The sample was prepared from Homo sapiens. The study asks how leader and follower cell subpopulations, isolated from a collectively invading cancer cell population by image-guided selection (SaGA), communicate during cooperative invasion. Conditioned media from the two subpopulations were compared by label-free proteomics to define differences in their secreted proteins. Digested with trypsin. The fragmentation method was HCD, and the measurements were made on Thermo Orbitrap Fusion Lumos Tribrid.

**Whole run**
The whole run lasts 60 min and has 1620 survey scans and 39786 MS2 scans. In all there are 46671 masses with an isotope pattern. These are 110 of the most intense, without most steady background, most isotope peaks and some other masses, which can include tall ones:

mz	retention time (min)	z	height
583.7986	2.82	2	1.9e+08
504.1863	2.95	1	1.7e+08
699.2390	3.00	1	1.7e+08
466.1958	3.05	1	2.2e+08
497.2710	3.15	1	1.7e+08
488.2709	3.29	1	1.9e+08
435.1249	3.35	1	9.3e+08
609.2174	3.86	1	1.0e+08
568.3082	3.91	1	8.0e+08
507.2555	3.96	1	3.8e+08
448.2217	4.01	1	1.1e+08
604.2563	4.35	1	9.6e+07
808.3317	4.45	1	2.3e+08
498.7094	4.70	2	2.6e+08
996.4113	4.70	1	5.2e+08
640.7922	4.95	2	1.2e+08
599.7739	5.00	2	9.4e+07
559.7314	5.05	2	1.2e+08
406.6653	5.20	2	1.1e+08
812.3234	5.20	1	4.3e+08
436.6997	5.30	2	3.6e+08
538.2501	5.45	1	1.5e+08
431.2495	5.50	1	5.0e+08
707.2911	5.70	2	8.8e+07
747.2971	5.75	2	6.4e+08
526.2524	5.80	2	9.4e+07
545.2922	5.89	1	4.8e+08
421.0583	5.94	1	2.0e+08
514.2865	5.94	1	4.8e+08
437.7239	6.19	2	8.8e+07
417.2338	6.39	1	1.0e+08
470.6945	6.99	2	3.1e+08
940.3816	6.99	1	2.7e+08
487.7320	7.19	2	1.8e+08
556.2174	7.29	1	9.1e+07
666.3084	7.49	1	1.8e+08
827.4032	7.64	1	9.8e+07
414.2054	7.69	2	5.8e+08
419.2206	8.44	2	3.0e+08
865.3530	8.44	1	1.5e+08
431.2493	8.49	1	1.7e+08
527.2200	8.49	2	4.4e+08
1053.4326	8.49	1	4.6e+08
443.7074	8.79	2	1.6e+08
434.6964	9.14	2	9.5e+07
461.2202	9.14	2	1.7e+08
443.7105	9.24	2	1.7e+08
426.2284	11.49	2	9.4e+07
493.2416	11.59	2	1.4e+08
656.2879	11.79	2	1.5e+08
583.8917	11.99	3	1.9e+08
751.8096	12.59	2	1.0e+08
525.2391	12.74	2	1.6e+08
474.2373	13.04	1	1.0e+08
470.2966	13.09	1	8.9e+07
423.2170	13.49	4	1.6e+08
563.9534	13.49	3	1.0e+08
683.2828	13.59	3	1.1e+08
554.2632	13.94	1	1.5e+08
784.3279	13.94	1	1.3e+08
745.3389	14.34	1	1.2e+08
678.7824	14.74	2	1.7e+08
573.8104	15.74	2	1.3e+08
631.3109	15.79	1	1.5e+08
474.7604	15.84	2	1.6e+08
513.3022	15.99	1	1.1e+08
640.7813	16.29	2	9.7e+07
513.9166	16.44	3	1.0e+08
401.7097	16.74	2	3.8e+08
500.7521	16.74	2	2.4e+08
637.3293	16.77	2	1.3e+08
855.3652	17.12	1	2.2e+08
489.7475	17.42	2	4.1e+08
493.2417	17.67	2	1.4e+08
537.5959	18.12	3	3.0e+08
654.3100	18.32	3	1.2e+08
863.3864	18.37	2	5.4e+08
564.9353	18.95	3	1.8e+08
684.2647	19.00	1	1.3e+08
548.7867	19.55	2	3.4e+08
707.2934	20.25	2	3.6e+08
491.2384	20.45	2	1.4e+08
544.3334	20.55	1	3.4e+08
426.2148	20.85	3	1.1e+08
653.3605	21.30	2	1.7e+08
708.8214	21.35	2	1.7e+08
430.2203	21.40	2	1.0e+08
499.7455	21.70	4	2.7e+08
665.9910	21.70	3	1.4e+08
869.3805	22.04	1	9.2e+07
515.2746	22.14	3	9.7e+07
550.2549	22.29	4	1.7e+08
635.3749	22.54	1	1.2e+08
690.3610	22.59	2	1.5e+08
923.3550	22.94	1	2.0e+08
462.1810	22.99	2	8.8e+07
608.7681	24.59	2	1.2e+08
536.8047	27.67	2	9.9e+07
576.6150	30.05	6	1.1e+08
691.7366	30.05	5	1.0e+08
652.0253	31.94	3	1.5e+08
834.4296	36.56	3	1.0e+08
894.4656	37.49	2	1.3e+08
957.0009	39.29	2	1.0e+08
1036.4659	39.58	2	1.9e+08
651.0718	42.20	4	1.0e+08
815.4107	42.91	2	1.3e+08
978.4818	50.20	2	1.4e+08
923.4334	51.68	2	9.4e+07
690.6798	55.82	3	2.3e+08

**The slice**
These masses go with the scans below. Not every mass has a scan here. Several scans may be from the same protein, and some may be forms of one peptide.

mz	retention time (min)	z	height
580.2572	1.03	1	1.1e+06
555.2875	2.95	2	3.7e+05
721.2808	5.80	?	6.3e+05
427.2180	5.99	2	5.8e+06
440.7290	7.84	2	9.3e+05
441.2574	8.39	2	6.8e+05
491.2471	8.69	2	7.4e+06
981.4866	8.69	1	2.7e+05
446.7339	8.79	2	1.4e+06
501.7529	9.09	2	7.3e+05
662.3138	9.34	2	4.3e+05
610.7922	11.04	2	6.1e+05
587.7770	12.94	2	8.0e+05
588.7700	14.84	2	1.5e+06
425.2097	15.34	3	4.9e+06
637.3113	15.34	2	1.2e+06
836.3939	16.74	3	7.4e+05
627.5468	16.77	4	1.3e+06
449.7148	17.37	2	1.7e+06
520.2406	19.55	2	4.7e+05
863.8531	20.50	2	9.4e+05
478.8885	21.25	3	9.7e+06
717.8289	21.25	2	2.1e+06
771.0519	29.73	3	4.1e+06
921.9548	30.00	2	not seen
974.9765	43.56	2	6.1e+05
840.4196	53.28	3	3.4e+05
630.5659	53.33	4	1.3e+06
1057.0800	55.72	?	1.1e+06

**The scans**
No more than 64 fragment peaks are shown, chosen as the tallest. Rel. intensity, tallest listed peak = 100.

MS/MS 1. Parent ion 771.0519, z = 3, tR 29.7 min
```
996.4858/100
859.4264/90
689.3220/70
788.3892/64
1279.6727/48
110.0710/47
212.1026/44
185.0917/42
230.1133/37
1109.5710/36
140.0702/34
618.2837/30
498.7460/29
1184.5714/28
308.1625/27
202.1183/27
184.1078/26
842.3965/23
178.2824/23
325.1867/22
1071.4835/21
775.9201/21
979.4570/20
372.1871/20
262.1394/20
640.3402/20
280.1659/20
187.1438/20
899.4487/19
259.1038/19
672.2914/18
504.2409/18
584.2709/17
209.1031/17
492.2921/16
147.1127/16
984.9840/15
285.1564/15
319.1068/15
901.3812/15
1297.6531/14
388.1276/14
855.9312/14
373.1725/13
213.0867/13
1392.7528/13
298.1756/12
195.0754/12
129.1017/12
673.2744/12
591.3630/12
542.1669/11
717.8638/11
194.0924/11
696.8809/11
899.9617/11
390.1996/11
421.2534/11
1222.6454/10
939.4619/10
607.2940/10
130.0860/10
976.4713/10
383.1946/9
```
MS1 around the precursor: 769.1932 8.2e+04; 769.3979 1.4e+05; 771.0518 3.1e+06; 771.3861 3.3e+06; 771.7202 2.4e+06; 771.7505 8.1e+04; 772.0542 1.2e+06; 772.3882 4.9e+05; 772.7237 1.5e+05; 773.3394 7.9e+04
First choice: QTIGNSC[Carbamidomethyl]GTIGLIHAVANNQDK, probability 0.99
Interpreted peaks: 147.1127 = y1; 262.1394 = y2; 390.1996 = y3; 504.2409 = y4; 618.2837 = y5; 689.3220 = y6; 788.3892 = y7; 859.4264 = y8; 996.4858 = y9; 498.7460 = y9^2; 1109.5710 = y10; 1222.6454 = y11; 1279.6727 = y12; 640.3402 = y12^2; 1392.7528 = y13; 696.8809 = y13^2; 775.9201 = y15^2; 855.9312 = y16^2; 899.4487 = y17^2; 984.9840 = y19^2; 230.1133 = b2; 129.1017 = y1-H2O; 130.0860 = y1-NH3; 372.1871 = y3-H2O; 373.1725 = y3-NH3; 672.2914 = y6-NH3; 842.3965 = y8-NH3; 979.4570 = y9-NH3; 976.4713 = y19-NH3^2; 212.1026 = b2-H2O; 213.0867 = b2-NH3; 325.1867 = b3-H2O; 383.1946 = b4-NH3; 584.2709 = b6-NH3; 901.3812 = b9-H2O; 1071.4835 = b11-H2O; 1184.5714 = b12-H2O; 1297.6531 = b13-H2O; 717.8638 = b14-H2O^2; 202.1183 = a2; 209.1031 = HA internal; 259.1038 = GNS internal; 285.1564 = IGN internal; 319.1068 = C[Carbamidomethyl]GT internal; 421.2534 = GLIH internal; 110.0710 = imm. H

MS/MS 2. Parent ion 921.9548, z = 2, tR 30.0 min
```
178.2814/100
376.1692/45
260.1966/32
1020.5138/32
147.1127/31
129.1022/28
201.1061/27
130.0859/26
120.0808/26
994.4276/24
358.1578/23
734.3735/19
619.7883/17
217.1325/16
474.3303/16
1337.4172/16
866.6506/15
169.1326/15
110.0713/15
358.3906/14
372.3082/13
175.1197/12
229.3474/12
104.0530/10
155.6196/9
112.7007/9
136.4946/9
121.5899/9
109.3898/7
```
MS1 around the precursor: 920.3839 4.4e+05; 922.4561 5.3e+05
First choice: MPFPVNHGASSEDTLLK, probability 0.90
Interpreted peaks: 147.1127 = y1; 260.1966 = y2; 474.3303 = y4; 1020.5138 = y10; 734.3735 = y14^2; 376.1692 = b3; 129.1022 = y1-H2O; 130.0859 = y1-NH3; 358.1578 = b3-H2O; 201.1061 = a2; 104.0530 = imm. M; 110.0713 = imm. H; 120.0808 = imm. F

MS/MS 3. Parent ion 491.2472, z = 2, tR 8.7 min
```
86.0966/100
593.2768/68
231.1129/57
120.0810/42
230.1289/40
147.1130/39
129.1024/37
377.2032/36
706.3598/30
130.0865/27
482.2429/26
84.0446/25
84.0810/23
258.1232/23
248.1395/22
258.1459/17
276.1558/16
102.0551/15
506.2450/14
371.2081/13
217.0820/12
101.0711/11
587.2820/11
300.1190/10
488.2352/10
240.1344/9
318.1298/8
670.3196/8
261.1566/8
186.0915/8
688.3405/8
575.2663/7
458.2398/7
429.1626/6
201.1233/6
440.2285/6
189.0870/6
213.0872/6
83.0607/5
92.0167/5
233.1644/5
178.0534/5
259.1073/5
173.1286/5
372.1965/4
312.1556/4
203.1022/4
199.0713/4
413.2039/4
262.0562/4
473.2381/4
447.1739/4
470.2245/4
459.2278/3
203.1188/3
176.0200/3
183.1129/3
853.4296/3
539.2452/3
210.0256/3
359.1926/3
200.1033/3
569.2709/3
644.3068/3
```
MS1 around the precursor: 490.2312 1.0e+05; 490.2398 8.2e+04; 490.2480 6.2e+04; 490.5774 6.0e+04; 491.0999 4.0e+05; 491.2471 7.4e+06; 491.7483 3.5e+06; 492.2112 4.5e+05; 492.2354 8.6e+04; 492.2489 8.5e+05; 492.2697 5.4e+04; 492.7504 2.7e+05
First choice: QFLSETEK, probability 0.99
Interpreted peaks: 147.1130 = y1; 276.1558 = y2; 377.2032 = y3; 506.2450 = y4; 593.2768 = y5; 706.3598 = y6; 853.4296 = y7; 129.1024 = y1-H2O; 130.0865 = y1-NH3; 258.1459 = y2-H2O; 359.1926 = y3-H2O; 488.2352 = y4-H2O; 575.2663 = y5-H2O; 258.1232 = b2-H2O; 259.1073 = b2-NH3; 371.2081 = b3-H2O; 458.2398 = b4-H2O; 459.2278 = b4-NH3; 587.2820 = b5-H2O; 101.0711 = a1; 248.1395 = a2; 482.2429 = precursor-H2O^2; 173.1286 = LS-CO internal; 183.1129 = LS-H2O internal; 189.0870 = SE-CO internal; 199.0713 = SE-H2O internal; 201.1233 = LS internal; 217.0820 = SE internal; 300.1190 = SET-H2O internal; 318.1298 = SET internal; 447.1739 = SETE internal; 84.0446 = imm. E-H2O; 84.0810 = imm. K-NH3; 86.0966 = imm. L/I; 102.0551 = imm. E; 120.0810 = imm. F

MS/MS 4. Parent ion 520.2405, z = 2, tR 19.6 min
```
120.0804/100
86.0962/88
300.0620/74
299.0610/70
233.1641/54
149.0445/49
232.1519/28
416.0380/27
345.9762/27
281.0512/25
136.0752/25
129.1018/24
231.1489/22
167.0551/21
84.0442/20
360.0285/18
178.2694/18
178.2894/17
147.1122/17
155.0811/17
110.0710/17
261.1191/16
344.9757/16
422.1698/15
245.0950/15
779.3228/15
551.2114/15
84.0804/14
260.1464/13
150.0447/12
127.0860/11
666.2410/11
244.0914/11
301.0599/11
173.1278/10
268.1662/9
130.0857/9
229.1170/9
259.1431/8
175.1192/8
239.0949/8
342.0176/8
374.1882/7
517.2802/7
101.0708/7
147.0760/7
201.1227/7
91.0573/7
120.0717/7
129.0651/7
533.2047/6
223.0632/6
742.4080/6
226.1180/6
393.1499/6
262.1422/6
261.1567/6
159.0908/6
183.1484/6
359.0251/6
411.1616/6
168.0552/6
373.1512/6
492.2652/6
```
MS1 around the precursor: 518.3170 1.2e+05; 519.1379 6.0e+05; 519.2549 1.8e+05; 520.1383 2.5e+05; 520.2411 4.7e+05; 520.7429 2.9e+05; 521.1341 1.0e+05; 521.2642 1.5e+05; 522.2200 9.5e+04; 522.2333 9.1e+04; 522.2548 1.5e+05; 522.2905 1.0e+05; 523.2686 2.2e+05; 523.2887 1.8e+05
First choice: FILDEC[Carbamidomethyl]DK, probability 0.95
Interpreted peaks: 147.1122 = y1; 262.1422 = y2; 422.1698 = y3; 551.2114 = y4; 666.2410 = y5; 779.3228 = y6; 261.1567 = b2; 129.1018 = y1-H2O; 130.0857 = y1-NH3; 533.2047 = y4-H2O; 233.1641 = a2; 84.0442 = imm. E-H2O; 84.0804 = imm. K-NH3; 86.0962 = imm. L/I; 120.0804 = imm. F

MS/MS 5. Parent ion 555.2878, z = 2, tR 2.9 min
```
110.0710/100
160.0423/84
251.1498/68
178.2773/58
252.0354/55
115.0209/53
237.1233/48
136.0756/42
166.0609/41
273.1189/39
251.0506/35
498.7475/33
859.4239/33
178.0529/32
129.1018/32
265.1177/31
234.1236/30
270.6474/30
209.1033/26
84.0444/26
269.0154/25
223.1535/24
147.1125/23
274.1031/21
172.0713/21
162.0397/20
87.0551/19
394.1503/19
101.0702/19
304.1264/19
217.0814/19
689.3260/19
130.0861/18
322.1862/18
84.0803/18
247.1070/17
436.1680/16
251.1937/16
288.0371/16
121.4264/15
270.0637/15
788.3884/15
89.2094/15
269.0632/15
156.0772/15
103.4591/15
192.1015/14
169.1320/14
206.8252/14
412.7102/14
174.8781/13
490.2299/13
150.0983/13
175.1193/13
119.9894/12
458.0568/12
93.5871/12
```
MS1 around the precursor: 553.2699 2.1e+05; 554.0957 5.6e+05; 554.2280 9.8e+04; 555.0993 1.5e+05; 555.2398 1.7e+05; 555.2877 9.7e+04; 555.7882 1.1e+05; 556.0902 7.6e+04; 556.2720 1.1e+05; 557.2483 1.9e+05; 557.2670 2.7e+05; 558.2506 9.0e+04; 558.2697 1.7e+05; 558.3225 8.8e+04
Compared with scan 1, this peptide measures about 1201.57 Da lighter. The peaks in common include scan 1's y1, y6, y7, y8 and y9^2.
First choice: IHAVANNQDK, probability 0.99
Interpreted peaks: 147.1125 = y1; 689.3260 = y6; 788.3884 = y7; 859.4239 = y8; 498.7475 = y9^2; 251.1498 = b2; 322.1862 = b3; 129.1018 = y1-H2O; 130.0861 = y1-NH3; 490.2299 = y9-NH3^2; 223.1535 = a2; 84.0444 = imm. Q-NH3; 84.0803 = imm. K-NH3; 87.0551 = imm. N; 101.0702 = imm. Q; 110.0710 = imm. H

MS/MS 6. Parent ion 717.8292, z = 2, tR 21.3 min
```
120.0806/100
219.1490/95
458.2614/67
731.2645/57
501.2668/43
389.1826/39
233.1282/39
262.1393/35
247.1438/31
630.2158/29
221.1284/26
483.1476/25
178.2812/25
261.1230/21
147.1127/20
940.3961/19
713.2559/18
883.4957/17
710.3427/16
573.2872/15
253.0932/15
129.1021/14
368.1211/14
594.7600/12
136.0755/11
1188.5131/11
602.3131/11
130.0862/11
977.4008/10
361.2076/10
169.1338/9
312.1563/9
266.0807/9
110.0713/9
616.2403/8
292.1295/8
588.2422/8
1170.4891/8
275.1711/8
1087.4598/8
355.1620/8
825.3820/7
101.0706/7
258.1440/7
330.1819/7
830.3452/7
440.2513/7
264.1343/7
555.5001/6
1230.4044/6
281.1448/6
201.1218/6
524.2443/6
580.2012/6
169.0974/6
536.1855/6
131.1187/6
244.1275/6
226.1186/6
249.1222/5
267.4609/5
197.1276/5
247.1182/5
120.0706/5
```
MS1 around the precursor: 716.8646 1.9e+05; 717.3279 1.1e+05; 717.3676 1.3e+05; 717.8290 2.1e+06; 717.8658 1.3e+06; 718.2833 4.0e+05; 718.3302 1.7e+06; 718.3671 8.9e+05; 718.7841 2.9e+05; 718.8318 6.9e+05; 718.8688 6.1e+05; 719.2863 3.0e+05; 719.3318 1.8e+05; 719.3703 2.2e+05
First choice: FVTFDDHDPVDK, probability 0.99
Interpreted peaks: 147.1127 = y1; 262.1393 = y2; 361.2076 = y3; 458.2614 = y4; 573.2872 = y5; 710.3427 = y6; 825.3820 = y7; 940.3961 = y8; 1087.4598 = y9; 1188.5131 = y10; 594.7600 = y10^2; 247.1438 = b2; 977.4008 = b8; 129.1021 = y1-H2O; 130.0862 = y1-NH3; 244.1275 = y2-H2O; 440.2513 = y4-H2O; 330.1819 = b3-H2O; 219.1490 = a2; 169.1338 = PV-CO internal; 197.1276 = PV internal; 201.1218 = VT internal; 221.1284 = TF-CO internal; 249.1222 = TF internal; 253.0932 = DH internal; 312.1563 = DPV internal; 368.1211 = DDH internal; 483.1476 = DDHD internal; 110.0713 = imm. H; 120.0806 = imm. F

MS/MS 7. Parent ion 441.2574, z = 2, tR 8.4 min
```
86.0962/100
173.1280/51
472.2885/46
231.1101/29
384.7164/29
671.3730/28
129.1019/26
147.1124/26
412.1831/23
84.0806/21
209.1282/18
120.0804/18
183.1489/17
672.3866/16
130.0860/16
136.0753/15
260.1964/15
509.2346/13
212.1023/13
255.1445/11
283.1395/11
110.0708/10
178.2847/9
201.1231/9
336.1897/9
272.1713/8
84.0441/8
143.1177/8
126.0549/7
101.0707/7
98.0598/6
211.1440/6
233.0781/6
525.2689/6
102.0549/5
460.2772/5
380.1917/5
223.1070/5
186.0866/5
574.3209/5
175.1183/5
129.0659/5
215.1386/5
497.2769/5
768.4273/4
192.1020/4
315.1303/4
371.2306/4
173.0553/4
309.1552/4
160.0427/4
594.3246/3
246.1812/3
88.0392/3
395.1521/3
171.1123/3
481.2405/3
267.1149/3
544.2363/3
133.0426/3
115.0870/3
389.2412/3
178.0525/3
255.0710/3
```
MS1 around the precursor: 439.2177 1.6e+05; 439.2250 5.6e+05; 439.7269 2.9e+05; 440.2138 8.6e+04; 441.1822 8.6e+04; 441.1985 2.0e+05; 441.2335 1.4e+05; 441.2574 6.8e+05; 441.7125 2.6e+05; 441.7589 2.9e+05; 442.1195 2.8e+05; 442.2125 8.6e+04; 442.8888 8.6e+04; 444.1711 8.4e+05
First choice: IPPNAELK, probability 0.99
Interpreted peaks: 147.1124 = y1; 260.1964 = y2; 389.2412 = y3; 460.2772 = y4; 574.3209 = y5; 671.3730 = y6; 336.1897 = y6^2; 768.4273 = y7; 384.7164 = y7^2; 211.1440 = b2; 129.1019 = y1-H2O; 130.0860 = y1-NH3; 371.2306 = y3-H2O; 183.1489 = a2; 283.1395 = PNA internal; 309.1552 = PPN internal; 315.1303 = NAE internal; 380.1917 = PPNA internal; 412.1831 = PNAE internal; 509.2346 = PPNAE internal; 525.2689 = PNAEL internal; 84.0441 = imm. E-H2O; 84.0806 = imm. K-NH3; 86.0962 = imm. L/I; 102.0549 = imm. E

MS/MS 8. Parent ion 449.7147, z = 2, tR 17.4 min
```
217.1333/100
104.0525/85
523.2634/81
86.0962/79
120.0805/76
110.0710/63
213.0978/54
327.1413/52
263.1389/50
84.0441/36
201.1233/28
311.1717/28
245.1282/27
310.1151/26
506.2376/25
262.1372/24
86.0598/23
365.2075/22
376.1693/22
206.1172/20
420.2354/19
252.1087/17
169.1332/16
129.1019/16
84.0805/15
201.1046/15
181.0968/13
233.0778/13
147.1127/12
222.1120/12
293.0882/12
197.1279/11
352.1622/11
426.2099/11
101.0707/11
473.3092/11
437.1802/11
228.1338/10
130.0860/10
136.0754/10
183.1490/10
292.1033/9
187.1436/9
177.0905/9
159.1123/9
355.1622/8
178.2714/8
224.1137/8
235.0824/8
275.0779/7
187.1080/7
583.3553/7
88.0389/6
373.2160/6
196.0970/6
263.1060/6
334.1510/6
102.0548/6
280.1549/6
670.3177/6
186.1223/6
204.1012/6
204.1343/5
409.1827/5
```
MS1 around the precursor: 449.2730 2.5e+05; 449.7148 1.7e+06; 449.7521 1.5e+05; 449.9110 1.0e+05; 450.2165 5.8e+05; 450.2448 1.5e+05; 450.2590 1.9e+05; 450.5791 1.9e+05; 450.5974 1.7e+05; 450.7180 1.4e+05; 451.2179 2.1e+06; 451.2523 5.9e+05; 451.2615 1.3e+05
First choice: MPFPVNHG, probability 0.98
Interpreted peaks: 213.0978 = y2; 327.1413 = y3; 426.2099 = y4; 523.2634 = y5; 262.1372 = y5^2; 376.1693 = b3; 310.1151 = y3-NH3; 409.1827 = y4-NH3; 506.2376 = y5-NH3; 201.1046 = a2; 169.1332 = PV-CO internal; 197.1279 = PV internal; 217.1333 = PF-CO internal; 224.1137 = NH-CO internal; 245.1282 = PF internal; 252.1087 = NH internal; 311.1717 = PVN internal; 104.0525 = imm. M; 110.0710 = imm. H; 120.0805 = imm. F

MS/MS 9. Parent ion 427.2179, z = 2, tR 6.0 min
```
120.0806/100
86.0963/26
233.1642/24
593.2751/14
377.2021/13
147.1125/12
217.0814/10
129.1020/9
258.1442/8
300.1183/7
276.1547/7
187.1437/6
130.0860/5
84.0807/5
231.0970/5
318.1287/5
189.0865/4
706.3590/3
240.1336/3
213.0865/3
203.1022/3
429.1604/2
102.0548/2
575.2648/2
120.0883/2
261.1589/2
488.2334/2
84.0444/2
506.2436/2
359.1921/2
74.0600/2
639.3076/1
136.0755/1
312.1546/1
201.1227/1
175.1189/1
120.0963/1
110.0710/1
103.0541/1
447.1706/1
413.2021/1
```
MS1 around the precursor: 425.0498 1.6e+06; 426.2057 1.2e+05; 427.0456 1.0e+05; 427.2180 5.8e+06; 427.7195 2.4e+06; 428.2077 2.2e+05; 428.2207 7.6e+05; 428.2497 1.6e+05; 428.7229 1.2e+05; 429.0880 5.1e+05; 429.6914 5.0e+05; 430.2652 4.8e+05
Compared with scan 3, this peptide measures about 128.06 Da lighter. Recurring here: that scan's y1, y2, y3, y4, y5 and y6.
First choice: FLSETEK, probability 0.99
Interpreted peaks: 147.1125 = y1; 276.1547 = y2; 377.2021 = y3; 506.2436 = y4; 593.2751 = y5; 706.3590 = y6; 261.1589 = b2; 129.1020 = y1-H2O; 130.0860 = y1-NH3; 258.1442 = y2-H2O; 359.1921 = y3-H2O; 488.2334 = y4-H2O; 575.2648 = y5-H2O; 233.1642 = a2; 189.0865 = SE-CO internal; 201.1227 = LS internal; 203.1022 = ET-CO internal; 213.0865 = ET-H2O internal; 217.0814 = SE internal; 231.0970 = ET internal; 300.1183 = SET-H2O internal; 318.1287 = SET internal; 447.1706 = SETE internal; 74.0600 = imm. T; 84.0444 = imm. E-H2O; 84.0807 = imm. K-NH3; 86.0963 = imm. L/I; 102.0548 = imm. E; 120.0806 = imm. F

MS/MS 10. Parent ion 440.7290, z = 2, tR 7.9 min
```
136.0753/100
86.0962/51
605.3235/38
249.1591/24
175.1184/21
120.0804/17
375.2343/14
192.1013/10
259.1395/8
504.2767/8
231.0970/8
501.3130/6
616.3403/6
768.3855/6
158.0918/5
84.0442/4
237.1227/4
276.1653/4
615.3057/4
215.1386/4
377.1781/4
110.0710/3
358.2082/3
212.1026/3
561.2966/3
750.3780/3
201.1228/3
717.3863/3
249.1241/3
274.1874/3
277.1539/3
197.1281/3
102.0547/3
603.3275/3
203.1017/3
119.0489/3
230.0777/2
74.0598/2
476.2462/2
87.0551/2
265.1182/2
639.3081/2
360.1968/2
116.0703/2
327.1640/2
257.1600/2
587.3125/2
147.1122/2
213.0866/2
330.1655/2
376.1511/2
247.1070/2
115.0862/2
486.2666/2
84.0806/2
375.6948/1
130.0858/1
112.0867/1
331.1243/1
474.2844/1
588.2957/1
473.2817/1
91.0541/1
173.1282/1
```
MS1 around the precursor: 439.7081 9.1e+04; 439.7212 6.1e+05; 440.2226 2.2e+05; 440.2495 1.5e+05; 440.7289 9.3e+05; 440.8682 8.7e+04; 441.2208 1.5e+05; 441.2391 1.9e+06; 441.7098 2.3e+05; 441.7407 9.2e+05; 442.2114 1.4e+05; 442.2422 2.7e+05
First choice: YTDNLVR, probability 0.70
Interpreted peaks: 175.1184 = y1; 274.1874 = y2; 501.3130 = y4; 616.3403 = y5; 717.3863 = y6; 265.1182 = b2; 158.0918 = y1-NH3; 257.1600 = y2-NH3; 247.1070 = b2-H2O; 237.1227 = a2; 230.0777 = DN internal; 331.1243 = TDN internal; 74.0598 = imm. T; 86.0962 = imm. L/I; 87.0551 = imm. N; 112.0867 = imm. R-NH3; 136.0753 = imm. Y

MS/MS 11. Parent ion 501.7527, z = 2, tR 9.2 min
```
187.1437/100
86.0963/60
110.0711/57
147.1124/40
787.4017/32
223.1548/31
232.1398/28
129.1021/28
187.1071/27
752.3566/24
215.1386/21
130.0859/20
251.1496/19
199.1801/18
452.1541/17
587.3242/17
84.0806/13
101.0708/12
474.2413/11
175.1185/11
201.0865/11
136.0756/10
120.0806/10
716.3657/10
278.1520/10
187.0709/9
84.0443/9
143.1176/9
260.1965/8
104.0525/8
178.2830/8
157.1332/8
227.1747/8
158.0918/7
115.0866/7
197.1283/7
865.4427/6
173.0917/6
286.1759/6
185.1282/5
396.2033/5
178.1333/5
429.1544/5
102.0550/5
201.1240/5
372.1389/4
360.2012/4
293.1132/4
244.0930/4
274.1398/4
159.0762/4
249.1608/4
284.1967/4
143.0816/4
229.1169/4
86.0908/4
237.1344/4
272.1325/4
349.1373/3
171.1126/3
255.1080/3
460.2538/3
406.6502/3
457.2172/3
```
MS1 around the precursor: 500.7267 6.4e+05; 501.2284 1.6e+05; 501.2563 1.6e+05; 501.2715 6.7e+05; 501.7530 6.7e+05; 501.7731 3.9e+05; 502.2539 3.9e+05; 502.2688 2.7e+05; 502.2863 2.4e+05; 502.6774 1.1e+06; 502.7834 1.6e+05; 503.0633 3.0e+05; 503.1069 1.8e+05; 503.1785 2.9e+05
First choice: HLYELDGR, probability 0.95
Interpreted peaks: 175.1185 = y1; 232.1398 = y2; 460.2538 = y4; 752.3566 = y6; 865.4427 = y7; 251.1496 = b2; 272.1325 = b4^2; 158.0918 = y1-NH3; 396.2033 = b3-H2O; 223.1548 = a2; 84.0443 = imm. E-H2O; 86.0963 = imm. L/I; 102.0550 = imm. E; 110.0711 = imm. H; 136.0756 = imm. Y

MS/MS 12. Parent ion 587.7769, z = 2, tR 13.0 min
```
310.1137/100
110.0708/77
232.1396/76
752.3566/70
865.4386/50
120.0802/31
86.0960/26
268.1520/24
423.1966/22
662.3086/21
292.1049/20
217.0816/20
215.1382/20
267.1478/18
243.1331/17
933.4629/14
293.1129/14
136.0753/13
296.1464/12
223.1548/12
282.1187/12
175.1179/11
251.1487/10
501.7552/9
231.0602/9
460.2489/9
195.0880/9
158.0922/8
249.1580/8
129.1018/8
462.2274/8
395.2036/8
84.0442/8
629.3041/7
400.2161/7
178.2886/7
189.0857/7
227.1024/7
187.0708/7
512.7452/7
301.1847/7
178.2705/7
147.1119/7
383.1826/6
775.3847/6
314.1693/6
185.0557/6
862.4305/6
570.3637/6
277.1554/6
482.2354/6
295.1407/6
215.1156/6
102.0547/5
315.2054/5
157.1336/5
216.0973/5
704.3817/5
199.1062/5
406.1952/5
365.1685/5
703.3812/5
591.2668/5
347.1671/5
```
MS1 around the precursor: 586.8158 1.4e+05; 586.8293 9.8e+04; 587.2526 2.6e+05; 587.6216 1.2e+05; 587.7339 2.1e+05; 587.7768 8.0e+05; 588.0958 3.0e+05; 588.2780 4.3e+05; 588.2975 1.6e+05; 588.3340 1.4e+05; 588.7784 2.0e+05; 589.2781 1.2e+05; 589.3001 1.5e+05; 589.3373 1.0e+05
Relative to scan 11, the neutral mass is about 172.05 Da heavier. The peaks in common include that scan's y1, y2, y4, y6 and y7. Moved by the same mass: scan 11's b2 to 423.1966 (b4 here).
First choice: DGHLYELDGR, probability 0.99
Interpreted peaks: 175.1179 = y1; 232.1396 = y2; 347.1671 = y3; 460.2489 = y4; 752.3566 = y6; 865.4386 = y7; 501.7552 = y8^2; 310.1137 = b3; 423.1966 = b4; 158.0922 = y1-NH3; 215.1156 = y2-NH3; 292.1049 = b3-H2O; 282.1187 = a3; 395.2036 = a4; 195.0880 = GH internal; 215.1382 = EL-CO internal; 223.1548 = HL-CO internal; 243.1331 = EL internal; 249.1580 = LY-CO internal; 251.1487 = HL internal; 277.1554 = LY internal; 293.1129 = YE internal; 406.1952 = LYE internal; 84.0442 = imm. E-H2O; 86.0960 = imm. L/I; 102.0547 = imm. E; 110.0708 = imm. H; 136.0753 = imm. Y

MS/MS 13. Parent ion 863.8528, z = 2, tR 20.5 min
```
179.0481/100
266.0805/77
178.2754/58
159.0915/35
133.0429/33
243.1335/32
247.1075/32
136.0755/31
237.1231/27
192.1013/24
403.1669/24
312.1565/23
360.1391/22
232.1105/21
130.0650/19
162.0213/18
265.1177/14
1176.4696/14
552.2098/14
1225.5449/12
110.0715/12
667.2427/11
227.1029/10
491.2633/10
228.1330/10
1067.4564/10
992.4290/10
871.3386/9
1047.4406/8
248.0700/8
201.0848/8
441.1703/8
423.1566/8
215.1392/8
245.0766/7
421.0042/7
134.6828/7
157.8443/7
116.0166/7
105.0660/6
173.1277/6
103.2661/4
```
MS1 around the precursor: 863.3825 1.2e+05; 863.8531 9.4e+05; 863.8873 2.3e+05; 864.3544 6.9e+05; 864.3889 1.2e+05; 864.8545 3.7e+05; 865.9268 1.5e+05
First choice: YTVQDESHSEWVSC[Carbamidomethyl], probability 0.90
Interpreted peaks: 179.0481 = y1; 266.0805 = y2; 265.1177 = b2; 1047.4406 = b9; 1176.4696 = b10; 248.0700 = y2-H2O; 247.1075 = b2-H2O; 237.1231 = a2; 228.1330 = VQ internal; 245.0766 = DE internal; 441.1703 = ESHS internal; 110.0715 = imm. H; 133.0429 = imm. C(cam); 136.0755 = imm. Y; 159.0915 = imm. W

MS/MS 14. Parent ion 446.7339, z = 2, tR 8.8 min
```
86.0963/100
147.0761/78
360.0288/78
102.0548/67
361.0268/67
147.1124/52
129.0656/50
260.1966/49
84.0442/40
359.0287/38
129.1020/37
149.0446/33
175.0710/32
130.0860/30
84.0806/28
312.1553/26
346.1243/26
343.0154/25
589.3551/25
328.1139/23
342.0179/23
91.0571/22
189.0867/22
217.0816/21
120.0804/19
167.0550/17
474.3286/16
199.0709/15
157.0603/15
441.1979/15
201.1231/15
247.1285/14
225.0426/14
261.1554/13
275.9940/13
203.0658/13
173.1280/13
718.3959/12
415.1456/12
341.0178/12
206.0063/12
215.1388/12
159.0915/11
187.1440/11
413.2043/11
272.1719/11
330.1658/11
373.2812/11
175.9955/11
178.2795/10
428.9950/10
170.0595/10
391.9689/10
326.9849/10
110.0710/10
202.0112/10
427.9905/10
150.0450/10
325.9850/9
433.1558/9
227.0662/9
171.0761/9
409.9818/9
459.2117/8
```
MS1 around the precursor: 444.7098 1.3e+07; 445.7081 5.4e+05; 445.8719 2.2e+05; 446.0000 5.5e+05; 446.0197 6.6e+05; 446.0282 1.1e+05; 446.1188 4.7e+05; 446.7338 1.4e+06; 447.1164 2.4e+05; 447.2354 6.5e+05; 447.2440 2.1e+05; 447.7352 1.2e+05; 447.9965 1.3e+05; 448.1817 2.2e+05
Relative to scan 2, the neutral mass is about 950.44 Da lighter. Shared peaks include that scan's y1, y2 and y4.
First choice: SSEDTLLK, probability 0.99
Interpreted peaks: 147.1124 = y1; 260.1966 = y2; 373.2812 = y3; 474.3286 = y4; 589.3551 = y5; 718.3959 = y6; 175.0710 = b2; 129.1020 = y1-H2O; 130.0860 = y1-NH3; 157.0603 = b2-H2O; 147.0761 = a2; 312.1553 = DTL-H2O internal; 328.1139 = EDT-H2O internal; 330.1658 = DTL internal; 346.1243 = EDT internal; 433.1558 = SEDT internal; 459.2117 = EDTL internal; 84.0442 = imm. E-H2O; 84.0806 = imm. K-NH3; 86.0963 = imm. L/I; 102.0548 = imm. E

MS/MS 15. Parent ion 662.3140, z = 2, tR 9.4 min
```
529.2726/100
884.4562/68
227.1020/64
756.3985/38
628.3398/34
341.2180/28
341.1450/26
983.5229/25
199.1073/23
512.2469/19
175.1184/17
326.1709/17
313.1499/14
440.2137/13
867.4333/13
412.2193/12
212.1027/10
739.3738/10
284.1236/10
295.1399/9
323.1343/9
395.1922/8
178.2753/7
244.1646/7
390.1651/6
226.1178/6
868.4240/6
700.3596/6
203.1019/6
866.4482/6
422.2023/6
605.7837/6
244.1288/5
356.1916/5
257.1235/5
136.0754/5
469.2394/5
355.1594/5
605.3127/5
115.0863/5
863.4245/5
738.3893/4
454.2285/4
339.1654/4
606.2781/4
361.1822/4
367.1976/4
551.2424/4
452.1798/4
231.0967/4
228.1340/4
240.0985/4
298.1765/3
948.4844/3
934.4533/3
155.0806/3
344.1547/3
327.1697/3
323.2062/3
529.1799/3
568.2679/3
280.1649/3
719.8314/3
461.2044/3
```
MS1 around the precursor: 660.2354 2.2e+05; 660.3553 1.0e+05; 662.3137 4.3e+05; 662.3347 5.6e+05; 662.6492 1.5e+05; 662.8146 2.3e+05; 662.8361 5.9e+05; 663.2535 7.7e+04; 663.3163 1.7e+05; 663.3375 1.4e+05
First choice: PEYAYGSAGSPPK, probability 0.99
Interpreted peaks: 244.1646 = y2; 341.2180 = y3; 700.3596 = y8; 863.4245 = y9; 934.4533 = y10; 227.1020 = b2; 390.1651 = b3; 461.2044 = b4; 323.2062 = y3-H2O; 199.1073 = a2; 136.0754 = imm. Y

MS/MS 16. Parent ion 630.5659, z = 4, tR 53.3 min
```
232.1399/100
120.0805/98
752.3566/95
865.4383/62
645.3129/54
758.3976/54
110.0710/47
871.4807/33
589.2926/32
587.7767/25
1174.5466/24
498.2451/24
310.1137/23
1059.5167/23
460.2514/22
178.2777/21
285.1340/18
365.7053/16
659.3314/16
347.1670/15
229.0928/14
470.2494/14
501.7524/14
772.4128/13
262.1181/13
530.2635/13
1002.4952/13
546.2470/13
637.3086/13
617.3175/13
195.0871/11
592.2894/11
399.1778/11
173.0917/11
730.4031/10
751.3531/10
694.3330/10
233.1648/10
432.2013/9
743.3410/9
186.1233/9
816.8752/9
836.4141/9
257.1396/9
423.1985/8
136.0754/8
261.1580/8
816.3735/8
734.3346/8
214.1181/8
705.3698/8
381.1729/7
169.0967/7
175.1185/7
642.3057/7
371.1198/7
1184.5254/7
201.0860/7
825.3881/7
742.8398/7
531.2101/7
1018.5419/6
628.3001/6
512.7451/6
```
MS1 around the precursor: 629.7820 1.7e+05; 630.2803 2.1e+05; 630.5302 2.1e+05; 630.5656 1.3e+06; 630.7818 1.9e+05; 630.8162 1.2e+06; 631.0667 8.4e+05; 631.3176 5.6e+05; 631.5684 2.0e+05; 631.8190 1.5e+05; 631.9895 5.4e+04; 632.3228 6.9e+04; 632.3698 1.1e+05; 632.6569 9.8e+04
Against scan 12, this peptide measures about 1344.70 Da heavier. Recurring here: scan 12's y1, y2, y3, y4, y6, y7 and y8^2.
First choice: VNFHFILFNNVDGHLYELDGR, probability 0.99
Interpreted peaks: 175.1185 = y1; 232.1399 = y2; 347.1670 = y3; 460.2514 = y4; 589.2926 = y5; 752.3566 = y6; 865.4383 = y7; 1002.4952 = y8; 501.7524 = y8^2; 1059.5167 = y9; 530.2635 = y9^2; 1174.5466 = y10; 587.7767 = y10^2; 637.3086 = y11^2; 694.3330 = y12^2; 751.3531 = y13^2; 214.1181 = b2; 498.2451 = b4; 645.3129 = b5; 758.3976 = b6; 871.4807 = b7; 1018.5419 = b8; 742.8398 = y13-NH3^2; 816.3735 = y14-NH3^2; 186.1233 = a2; 470.2494 = a4; 617.3175 = a5; 730.4031 = a6; 195.0871 = GH internal; 229.0928 = NN internal; 233.1648 = FI-CO internal; 257.1396 = FH-CO internal; 261.1580 = FI internal; 262.1181 = NF internal; 285.1340 = FH internal; 310.1137 = DGH internal; 399.1778 = NFH internal; 423.1985 = DGHL internal; 432.2013 = FHF internal; 546.2470 = NFHF internal; 110.0710 = imm. H; 120.0805 = imm. F; 136.0754 = imm. Y; 743.3410 = y13-NH3^2 isotope; 816.8752 = y14-NH3^2 isotope

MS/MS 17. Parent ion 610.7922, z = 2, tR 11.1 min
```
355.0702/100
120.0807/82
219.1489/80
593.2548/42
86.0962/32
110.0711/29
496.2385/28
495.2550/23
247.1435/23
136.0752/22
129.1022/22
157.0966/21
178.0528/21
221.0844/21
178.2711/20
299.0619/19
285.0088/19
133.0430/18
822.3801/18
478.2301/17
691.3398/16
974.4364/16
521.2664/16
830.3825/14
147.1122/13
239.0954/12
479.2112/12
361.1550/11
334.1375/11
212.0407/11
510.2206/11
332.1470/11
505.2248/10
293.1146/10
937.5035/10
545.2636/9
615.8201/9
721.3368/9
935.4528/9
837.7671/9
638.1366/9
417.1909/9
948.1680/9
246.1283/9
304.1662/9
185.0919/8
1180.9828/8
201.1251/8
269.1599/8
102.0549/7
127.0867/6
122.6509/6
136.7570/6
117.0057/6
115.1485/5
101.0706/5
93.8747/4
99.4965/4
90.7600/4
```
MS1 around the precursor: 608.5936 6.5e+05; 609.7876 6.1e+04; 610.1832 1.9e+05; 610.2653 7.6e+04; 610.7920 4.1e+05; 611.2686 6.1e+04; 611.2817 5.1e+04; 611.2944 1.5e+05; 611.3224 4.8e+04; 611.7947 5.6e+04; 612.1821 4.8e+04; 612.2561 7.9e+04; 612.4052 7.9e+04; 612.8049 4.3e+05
First choice: FVGSPVEDNEK, probability 0.70
Interpreted peaks: 147.1122 = y1; 505.2248 = y4; 830.3825 = y7; 974.4364 = y9; 247.1435 = b2; 304.1662 = b3; 129.1022 = y1-H2O; 479.2112 = y9-NH3^2; 219.1489 = a2; 102.0549 = imm. E; 120.0807 = imm. F

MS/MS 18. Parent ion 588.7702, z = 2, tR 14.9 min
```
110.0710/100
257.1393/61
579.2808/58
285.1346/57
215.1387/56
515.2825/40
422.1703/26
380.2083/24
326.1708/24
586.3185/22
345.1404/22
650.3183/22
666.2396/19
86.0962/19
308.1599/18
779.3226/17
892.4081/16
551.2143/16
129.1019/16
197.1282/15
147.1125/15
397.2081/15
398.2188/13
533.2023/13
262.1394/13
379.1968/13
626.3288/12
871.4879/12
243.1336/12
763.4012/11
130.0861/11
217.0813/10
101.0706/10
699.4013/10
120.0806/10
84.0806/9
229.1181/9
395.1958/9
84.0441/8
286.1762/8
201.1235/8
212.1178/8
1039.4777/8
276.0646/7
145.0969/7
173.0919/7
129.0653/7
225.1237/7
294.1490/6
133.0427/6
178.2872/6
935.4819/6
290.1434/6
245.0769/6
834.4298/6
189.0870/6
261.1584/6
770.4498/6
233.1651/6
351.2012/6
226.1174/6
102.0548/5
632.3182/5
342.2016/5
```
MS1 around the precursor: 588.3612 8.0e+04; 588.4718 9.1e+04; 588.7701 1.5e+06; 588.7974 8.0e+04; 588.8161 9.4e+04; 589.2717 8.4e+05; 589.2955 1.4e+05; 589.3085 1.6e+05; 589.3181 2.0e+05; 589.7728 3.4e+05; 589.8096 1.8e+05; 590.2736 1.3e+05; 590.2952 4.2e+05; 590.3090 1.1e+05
Against scan 4, the neutral mass is about 137.06 Da heavier. The peaks in common include scan 4's y1, y2, y3, y4, y5 and y6. Shifted by that mass: scan 4's b2 to 398.2188 (b3 here).
First choice: HFILDEC[Carbamidomethyl]DK, probability 0.99
Interpreted peaks: 147.1125 = y1; 262.1394 = y2; 422.1703 = y3; 551.2143 = y4; 666.2396 = y5; 779.3226 = y6; 892.4081 = y7; 1039.4777 = y8; 285.1346 = b2; 398.2188 = b3; 626.3288 = b5; 129.1019 = y1-H2O; 130.0861 = y1-NH3; 533.2023 = y4-H2O; 380.2083 = b3-H2O; 257.1393 = a2; 201.1235 = LD-CO internal; 217.0813 = DE-CO internal; 229.1181 = LD internal; 233.1651 = FI-CO internal; 245.0769 = DE internal; 261.1584 = FI internal; 276.0646 = C[Carbamidomethyl]D internal; 342.2016 = ILD internal; 84.0441 = imm. E-H2O; 84.0806 = imm. K-NH3; 86.0962 = imm. L/I; 102.0548 = imm. E; 110.0710 = imm. H; 120.0806 = imm. F; 133.0427 = imm. C(cam)

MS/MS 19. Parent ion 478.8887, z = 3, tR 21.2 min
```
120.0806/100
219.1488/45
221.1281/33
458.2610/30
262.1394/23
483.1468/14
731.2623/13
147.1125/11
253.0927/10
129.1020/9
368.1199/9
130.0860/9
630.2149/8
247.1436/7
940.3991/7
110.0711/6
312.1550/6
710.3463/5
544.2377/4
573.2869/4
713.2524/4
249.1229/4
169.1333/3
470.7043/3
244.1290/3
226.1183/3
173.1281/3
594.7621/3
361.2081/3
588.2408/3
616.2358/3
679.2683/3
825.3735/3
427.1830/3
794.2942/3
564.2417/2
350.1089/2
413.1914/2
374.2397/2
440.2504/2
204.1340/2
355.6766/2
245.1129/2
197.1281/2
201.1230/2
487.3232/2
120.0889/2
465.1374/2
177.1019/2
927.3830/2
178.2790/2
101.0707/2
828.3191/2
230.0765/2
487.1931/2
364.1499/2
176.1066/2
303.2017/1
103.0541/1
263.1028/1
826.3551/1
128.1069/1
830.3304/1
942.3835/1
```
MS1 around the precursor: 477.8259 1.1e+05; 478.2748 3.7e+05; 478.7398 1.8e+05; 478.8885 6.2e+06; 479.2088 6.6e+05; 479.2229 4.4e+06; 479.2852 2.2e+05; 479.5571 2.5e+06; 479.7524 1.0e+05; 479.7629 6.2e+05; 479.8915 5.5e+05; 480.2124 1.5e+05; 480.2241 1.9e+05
Same neutral mass as scan 6, in a different charge state and at about the same time. Shared peaks include scan 6's y2, y3, y4, y5, y6, y7, y8 and y10^2.
First choice: FVTFDDHDPVDK, probability 0.99
Interpreted peaks: 147.1125 = y1; 262.1394 = y2; 361.2081 = y3; 458.2610 = y4; 573.2869 = y5; 710.3463 = y6; 355.6766 = y6^2; 825.3735 = y7; 413.1914 = y7^2; 940.3991 = y8; 470.7043 = y8^2; 544.2377 = y9^2; 594.7621 = y10^2; 247.1436 = b2; 129.1020 = y1-H2O; 130.0860 = y1-NH3; 244.1290 = y2-H2O; 245.1129 = y2-NH3; 440.2504 = y4-H2O; 219.1488 = a2; 169.1333 = PV-CO internal; 173.1281 = VT-CO internal; 197.1281 = PV internal; 201.1230 = VT internal; 221.1281 = TF-CO internal; 249.1229 = TF internal; 253.0927 = DH internal; 263.1028 = FD internal; 312.1550 = DPV internal; 364.1499 = TFD internal; 368.1199 = DDH internal; 427.1830 = DPVD internal; 483.1468 = DDHD internal; 110.0711 = imm. H; 120.0806 = imm. F

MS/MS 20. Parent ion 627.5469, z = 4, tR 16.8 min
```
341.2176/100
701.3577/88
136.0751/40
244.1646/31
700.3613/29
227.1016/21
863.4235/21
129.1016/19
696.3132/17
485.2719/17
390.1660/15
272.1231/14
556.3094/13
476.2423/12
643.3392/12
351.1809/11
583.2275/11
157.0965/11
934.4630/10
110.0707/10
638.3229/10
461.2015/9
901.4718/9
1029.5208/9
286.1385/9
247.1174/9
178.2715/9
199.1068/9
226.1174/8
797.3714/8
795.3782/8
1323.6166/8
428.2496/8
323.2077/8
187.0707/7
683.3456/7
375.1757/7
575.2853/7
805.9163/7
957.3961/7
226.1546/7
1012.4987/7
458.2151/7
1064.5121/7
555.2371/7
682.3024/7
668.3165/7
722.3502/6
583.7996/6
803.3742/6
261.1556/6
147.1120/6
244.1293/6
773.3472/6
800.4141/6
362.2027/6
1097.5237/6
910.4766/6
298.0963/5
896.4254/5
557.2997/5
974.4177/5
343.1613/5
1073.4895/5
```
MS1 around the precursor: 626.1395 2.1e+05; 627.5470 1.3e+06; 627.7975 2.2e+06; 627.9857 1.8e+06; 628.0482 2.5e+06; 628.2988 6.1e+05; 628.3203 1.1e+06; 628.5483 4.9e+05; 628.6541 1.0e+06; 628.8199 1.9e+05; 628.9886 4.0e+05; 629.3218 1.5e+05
Against scan 15, the neutral mass is about 1183.55 Da heavier. Shared peaks include that scan's y2, y3, y8, y9 and y10.
First choice: VGEVC[Carbamidomethyl]HITC[Carbamidomethyl]KPEYAYGSAGSPPK, probability 0.99
Interpreted peaks: 147.1120 = y1; 244.1646 = y2; 341.2176 = y3; 428.2496 = y4; 485.2719 = y5; 556.3094 = y6; 643.3392 = y7; 700.3613 = y8; 863.4235 = y9; 934.4630 = y10; 1097.5237 = y11; 1323.6166 = y13; 803.3742 = y22^3; 157.0965 = b2; 286.1385 = b3; 682.3024 = b6; 795.3782 = b7; 896.4254 = b8; 226.1546 = y2-H2O; 323.2077 = y3-H2O; 797.3714 = y15-H2O^2; 129.1016 = a2; 187.0707 = GE internal; 199.1068 = PE-CO internal; 227.1016 = PE internal; 298.0963 = C[Carbamidomethyl]H internal; 390.1660 = PEY internal; 461.2015 = PEYA internal; 110.0707 = imm. H; 136.0751 = imm. Y

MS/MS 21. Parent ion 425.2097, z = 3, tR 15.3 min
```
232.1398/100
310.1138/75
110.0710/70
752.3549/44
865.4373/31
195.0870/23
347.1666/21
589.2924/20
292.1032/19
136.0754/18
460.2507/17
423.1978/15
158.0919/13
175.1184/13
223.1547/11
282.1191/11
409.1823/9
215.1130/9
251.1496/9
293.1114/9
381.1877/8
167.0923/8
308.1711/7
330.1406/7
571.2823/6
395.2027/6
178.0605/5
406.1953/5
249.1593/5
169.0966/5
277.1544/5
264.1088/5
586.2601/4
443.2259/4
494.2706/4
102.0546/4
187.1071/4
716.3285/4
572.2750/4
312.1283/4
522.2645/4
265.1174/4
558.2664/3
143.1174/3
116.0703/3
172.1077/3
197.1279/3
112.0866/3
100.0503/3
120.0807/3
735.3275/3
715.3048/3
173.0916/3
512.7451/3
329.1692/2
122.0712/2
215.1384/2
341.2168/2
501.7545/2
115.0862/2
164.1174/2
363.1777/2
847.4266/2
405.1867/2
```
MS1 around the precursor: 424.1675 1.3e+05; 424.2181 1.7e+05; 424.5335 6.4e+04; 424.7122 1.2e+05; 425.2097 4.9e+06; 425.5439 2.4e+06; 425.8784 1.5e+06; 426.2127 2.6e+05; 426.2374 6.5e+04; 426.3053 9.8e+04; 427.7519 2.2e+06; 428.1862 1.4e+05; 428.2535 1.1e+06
Against scan 12, this peptide measures about 99.07 Da heavier. The peaks in common include scan 12's y1, y2, y3, y4, y6, y7 and y8^2. Shifted by that mass: scan 12's b3 to 409.1823 (b4 here), b4 to 522.2645 (b5 here).
First choice: VDGHLYELDGR, probability 0.99
Interpreted peaks: 175.1184 = y1; 232.1398 = y2; 347.1666 = y3; 460.2507 = y4; 589.2924 = y5; 752.3549 = y6; 865.4373 = y7; 501.7545 = y8^2; 409.1823 = b4; 522.2645 = b5; 158.0919 = y1-NH3; 215.1130 = y2-NH3; 330.1406 = y3-NH3; 443.2259 = y4-NH3; 571.2823 = y5-H2O; 735.3275 = y6-NH3; 847.4266 = y7-H2O; 187.1071 = a2; 381.1877 = a4; 494.2706 = a5; 167.0923 = GH-CO internal; 195.0870 = GH internal; 223.1547 = HL-CO internal; 249.1593 = LY-CO internal; 251.1496 = HL internal; 265.1174 = YE-CO internal; 277.1544 = LY internal; 293.1114 = YE internal; 308.1711 = GHL internal; 310.1138 = DGH internal; 406.1953 = LYE internal; 423.1978 = DGHL internal; 102.0546 = imm. E; 110.0710 = imm. H; 112.0866 = imm. R-NH3; 136.0754 = imm. Y

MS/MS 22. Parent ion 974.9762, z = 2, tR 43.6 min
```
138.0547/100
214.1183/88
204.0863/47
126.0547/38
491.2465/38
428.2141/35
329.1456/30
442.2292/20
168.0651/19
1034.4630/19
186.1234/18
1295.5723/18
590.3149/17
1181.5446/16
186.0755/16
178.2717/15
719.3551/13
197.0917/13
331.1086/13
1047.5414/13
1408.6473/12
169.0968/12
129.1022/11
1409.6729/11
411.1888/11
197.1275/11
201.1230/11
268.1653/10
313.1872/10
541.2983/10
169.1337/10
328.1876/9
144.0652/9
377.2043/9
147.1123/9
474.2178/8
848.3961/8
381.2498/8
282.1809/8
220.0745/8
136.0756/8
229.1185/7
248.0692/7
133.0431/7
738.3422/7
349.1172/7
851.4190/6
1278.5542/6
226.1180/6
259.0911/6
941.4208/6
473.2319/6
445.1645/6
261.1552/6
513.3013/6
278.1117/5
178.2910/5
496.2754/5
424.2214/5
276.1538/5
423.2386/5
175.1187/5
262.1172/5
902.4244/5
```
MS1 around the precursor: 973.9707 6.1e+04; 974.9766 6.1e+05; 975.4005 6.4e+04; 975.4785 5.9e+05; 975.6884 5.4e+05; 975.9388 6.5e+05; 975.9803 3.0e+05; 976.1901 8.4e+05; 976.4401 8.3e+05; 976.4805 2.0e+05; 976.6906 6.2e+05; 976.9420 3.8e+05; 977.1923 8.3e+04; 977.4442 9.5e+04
First choice: VNVDIINFGEEEVNTEK, probability 0.99
Interpreted peaks: 147.1123 = y1; 276.1538 = y2; 377.2043 = y3; 491.2465 = y4; 590.3149 = y5; 719.3551 = y6; 848.3961 = y7; 1034.4630 = y9; 1181.5446 = y10; 1295.5723 = y11; 1408.6473 = y12; 214.1183 = b2; 313.1872 = b3; 428.2141 = b4; 541.2983 = b5; 129.1022 = y1-H2O; 473.2319 = y4-H2O; 474.2178 = y4-NH3; 1278.5542 = y11-NH3; 197.0917 = b2-NH3; 411.1888 = b4-NH3; 186.1234 = a2; 513.3013 = a5; 328.1876 = VDI internal; 329.1456 = NVD internal; 442.2292 = NVDI internal

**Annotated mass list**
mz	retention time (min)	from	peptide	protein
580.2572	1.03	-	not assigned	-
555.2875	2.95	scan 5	IHAVANNQDK	UCHL1
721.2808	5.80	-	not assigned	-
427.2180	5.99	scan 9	FLSETEK	UCHL1
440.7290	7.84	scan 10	YTDNLVR (uncertain)	RACK1, if the peptide is right
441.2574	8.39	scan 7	IPPNAELK	FKBP4
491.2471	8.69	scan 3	QFLSETEK	UCHL1
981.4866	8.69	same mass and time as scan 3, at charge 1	QFLSETEK	UCHL1
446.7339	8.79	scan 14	SSEDTLLK	UCHL1
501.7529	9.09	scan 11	HLYELDGR	UCHL1 (or a close relative)
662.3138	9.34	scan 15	PEYAYGSAGSPPK	FKBP4
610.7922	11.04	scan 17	FVGSPVEDNEK (uncertain)	PSMD4, if the peptide is right
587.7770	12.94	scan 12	DGHLYELDGR	UCHL1 (or a close relative)
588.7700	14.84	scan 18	HFILDEC[Carbamidomethyl]DK	DDX39B
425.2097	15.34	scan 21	VDGHLYELDGR	UCHL1 (or a close relative)
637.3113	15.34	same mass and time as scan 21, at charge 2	VDGHLYELDGR	UCHL1 (or a close relative)
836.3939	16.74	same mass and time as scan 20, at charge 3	VGEVC[Carbamidomethyl]HITC[Carbamidomethyl]KPEYAYGSAGSPPK	FKBP4
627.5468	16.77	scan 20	VGEVC[Carbamidomethyl]HITC[Carbamidomethyl]KPEYAYGSAGSPPK	FKBP4
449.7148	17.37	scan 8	MPFPVNHG	UCHL1
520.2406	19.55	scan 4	FILDEC[Carbamidomethyl]DK	DDX39B
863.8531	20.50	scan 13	YTVQDESHSEWVSC[Carbamidomethyl]	RACK1
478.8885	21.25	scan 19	FVTFDDHDPVDK	HNRNPA2B1
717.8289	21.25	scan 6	FVTFDDHDPVDK	HNRNPA2B1
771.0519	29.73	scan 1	QTIGNSC[Carbamidomethyl]GTIGLIHAVANNQDK	UCHL1
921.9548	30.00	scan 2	MPFPVNHGASSEDTLLK	UCHL1
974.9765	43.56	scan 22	VNVDIINFGEEEVNTEK	PSMD4 (or a close relative)
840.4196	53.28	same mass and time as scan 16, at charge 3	VNFHFILFNNVDGHLYELDGR	UCHL1
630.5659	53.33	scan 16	VNFHFILFNNVDGHLYELDGR	UCHL1
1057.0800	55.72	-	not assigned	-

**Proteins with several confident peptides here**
- Scans 1, 2, 3, 5, 8, 9, 11, 12, 14, 16 and 21: 11 peptides of Ubiquitin carboxyl-terminal hydrolase isozyme L1 (UCHL1, P09936). These scans cover residues 84-105, 116-123 and 158-195 of its 223 residues. 3 of the peptides could also come from a close relative.
- Scans 4 and 18: 2 peptides of Spliceosome RNA helicase DDX39B (DDX39B, Q13838). These scans cover residues 192-200 of its 428 residues.
- Scans 7, 15 and 20: 3 peptides of Peptidyl-prolyl cis-trans isomerase FKBP4 (FKBP4, Q02790). These scans cover residues 99-121 and 237-244 of its 459 residues.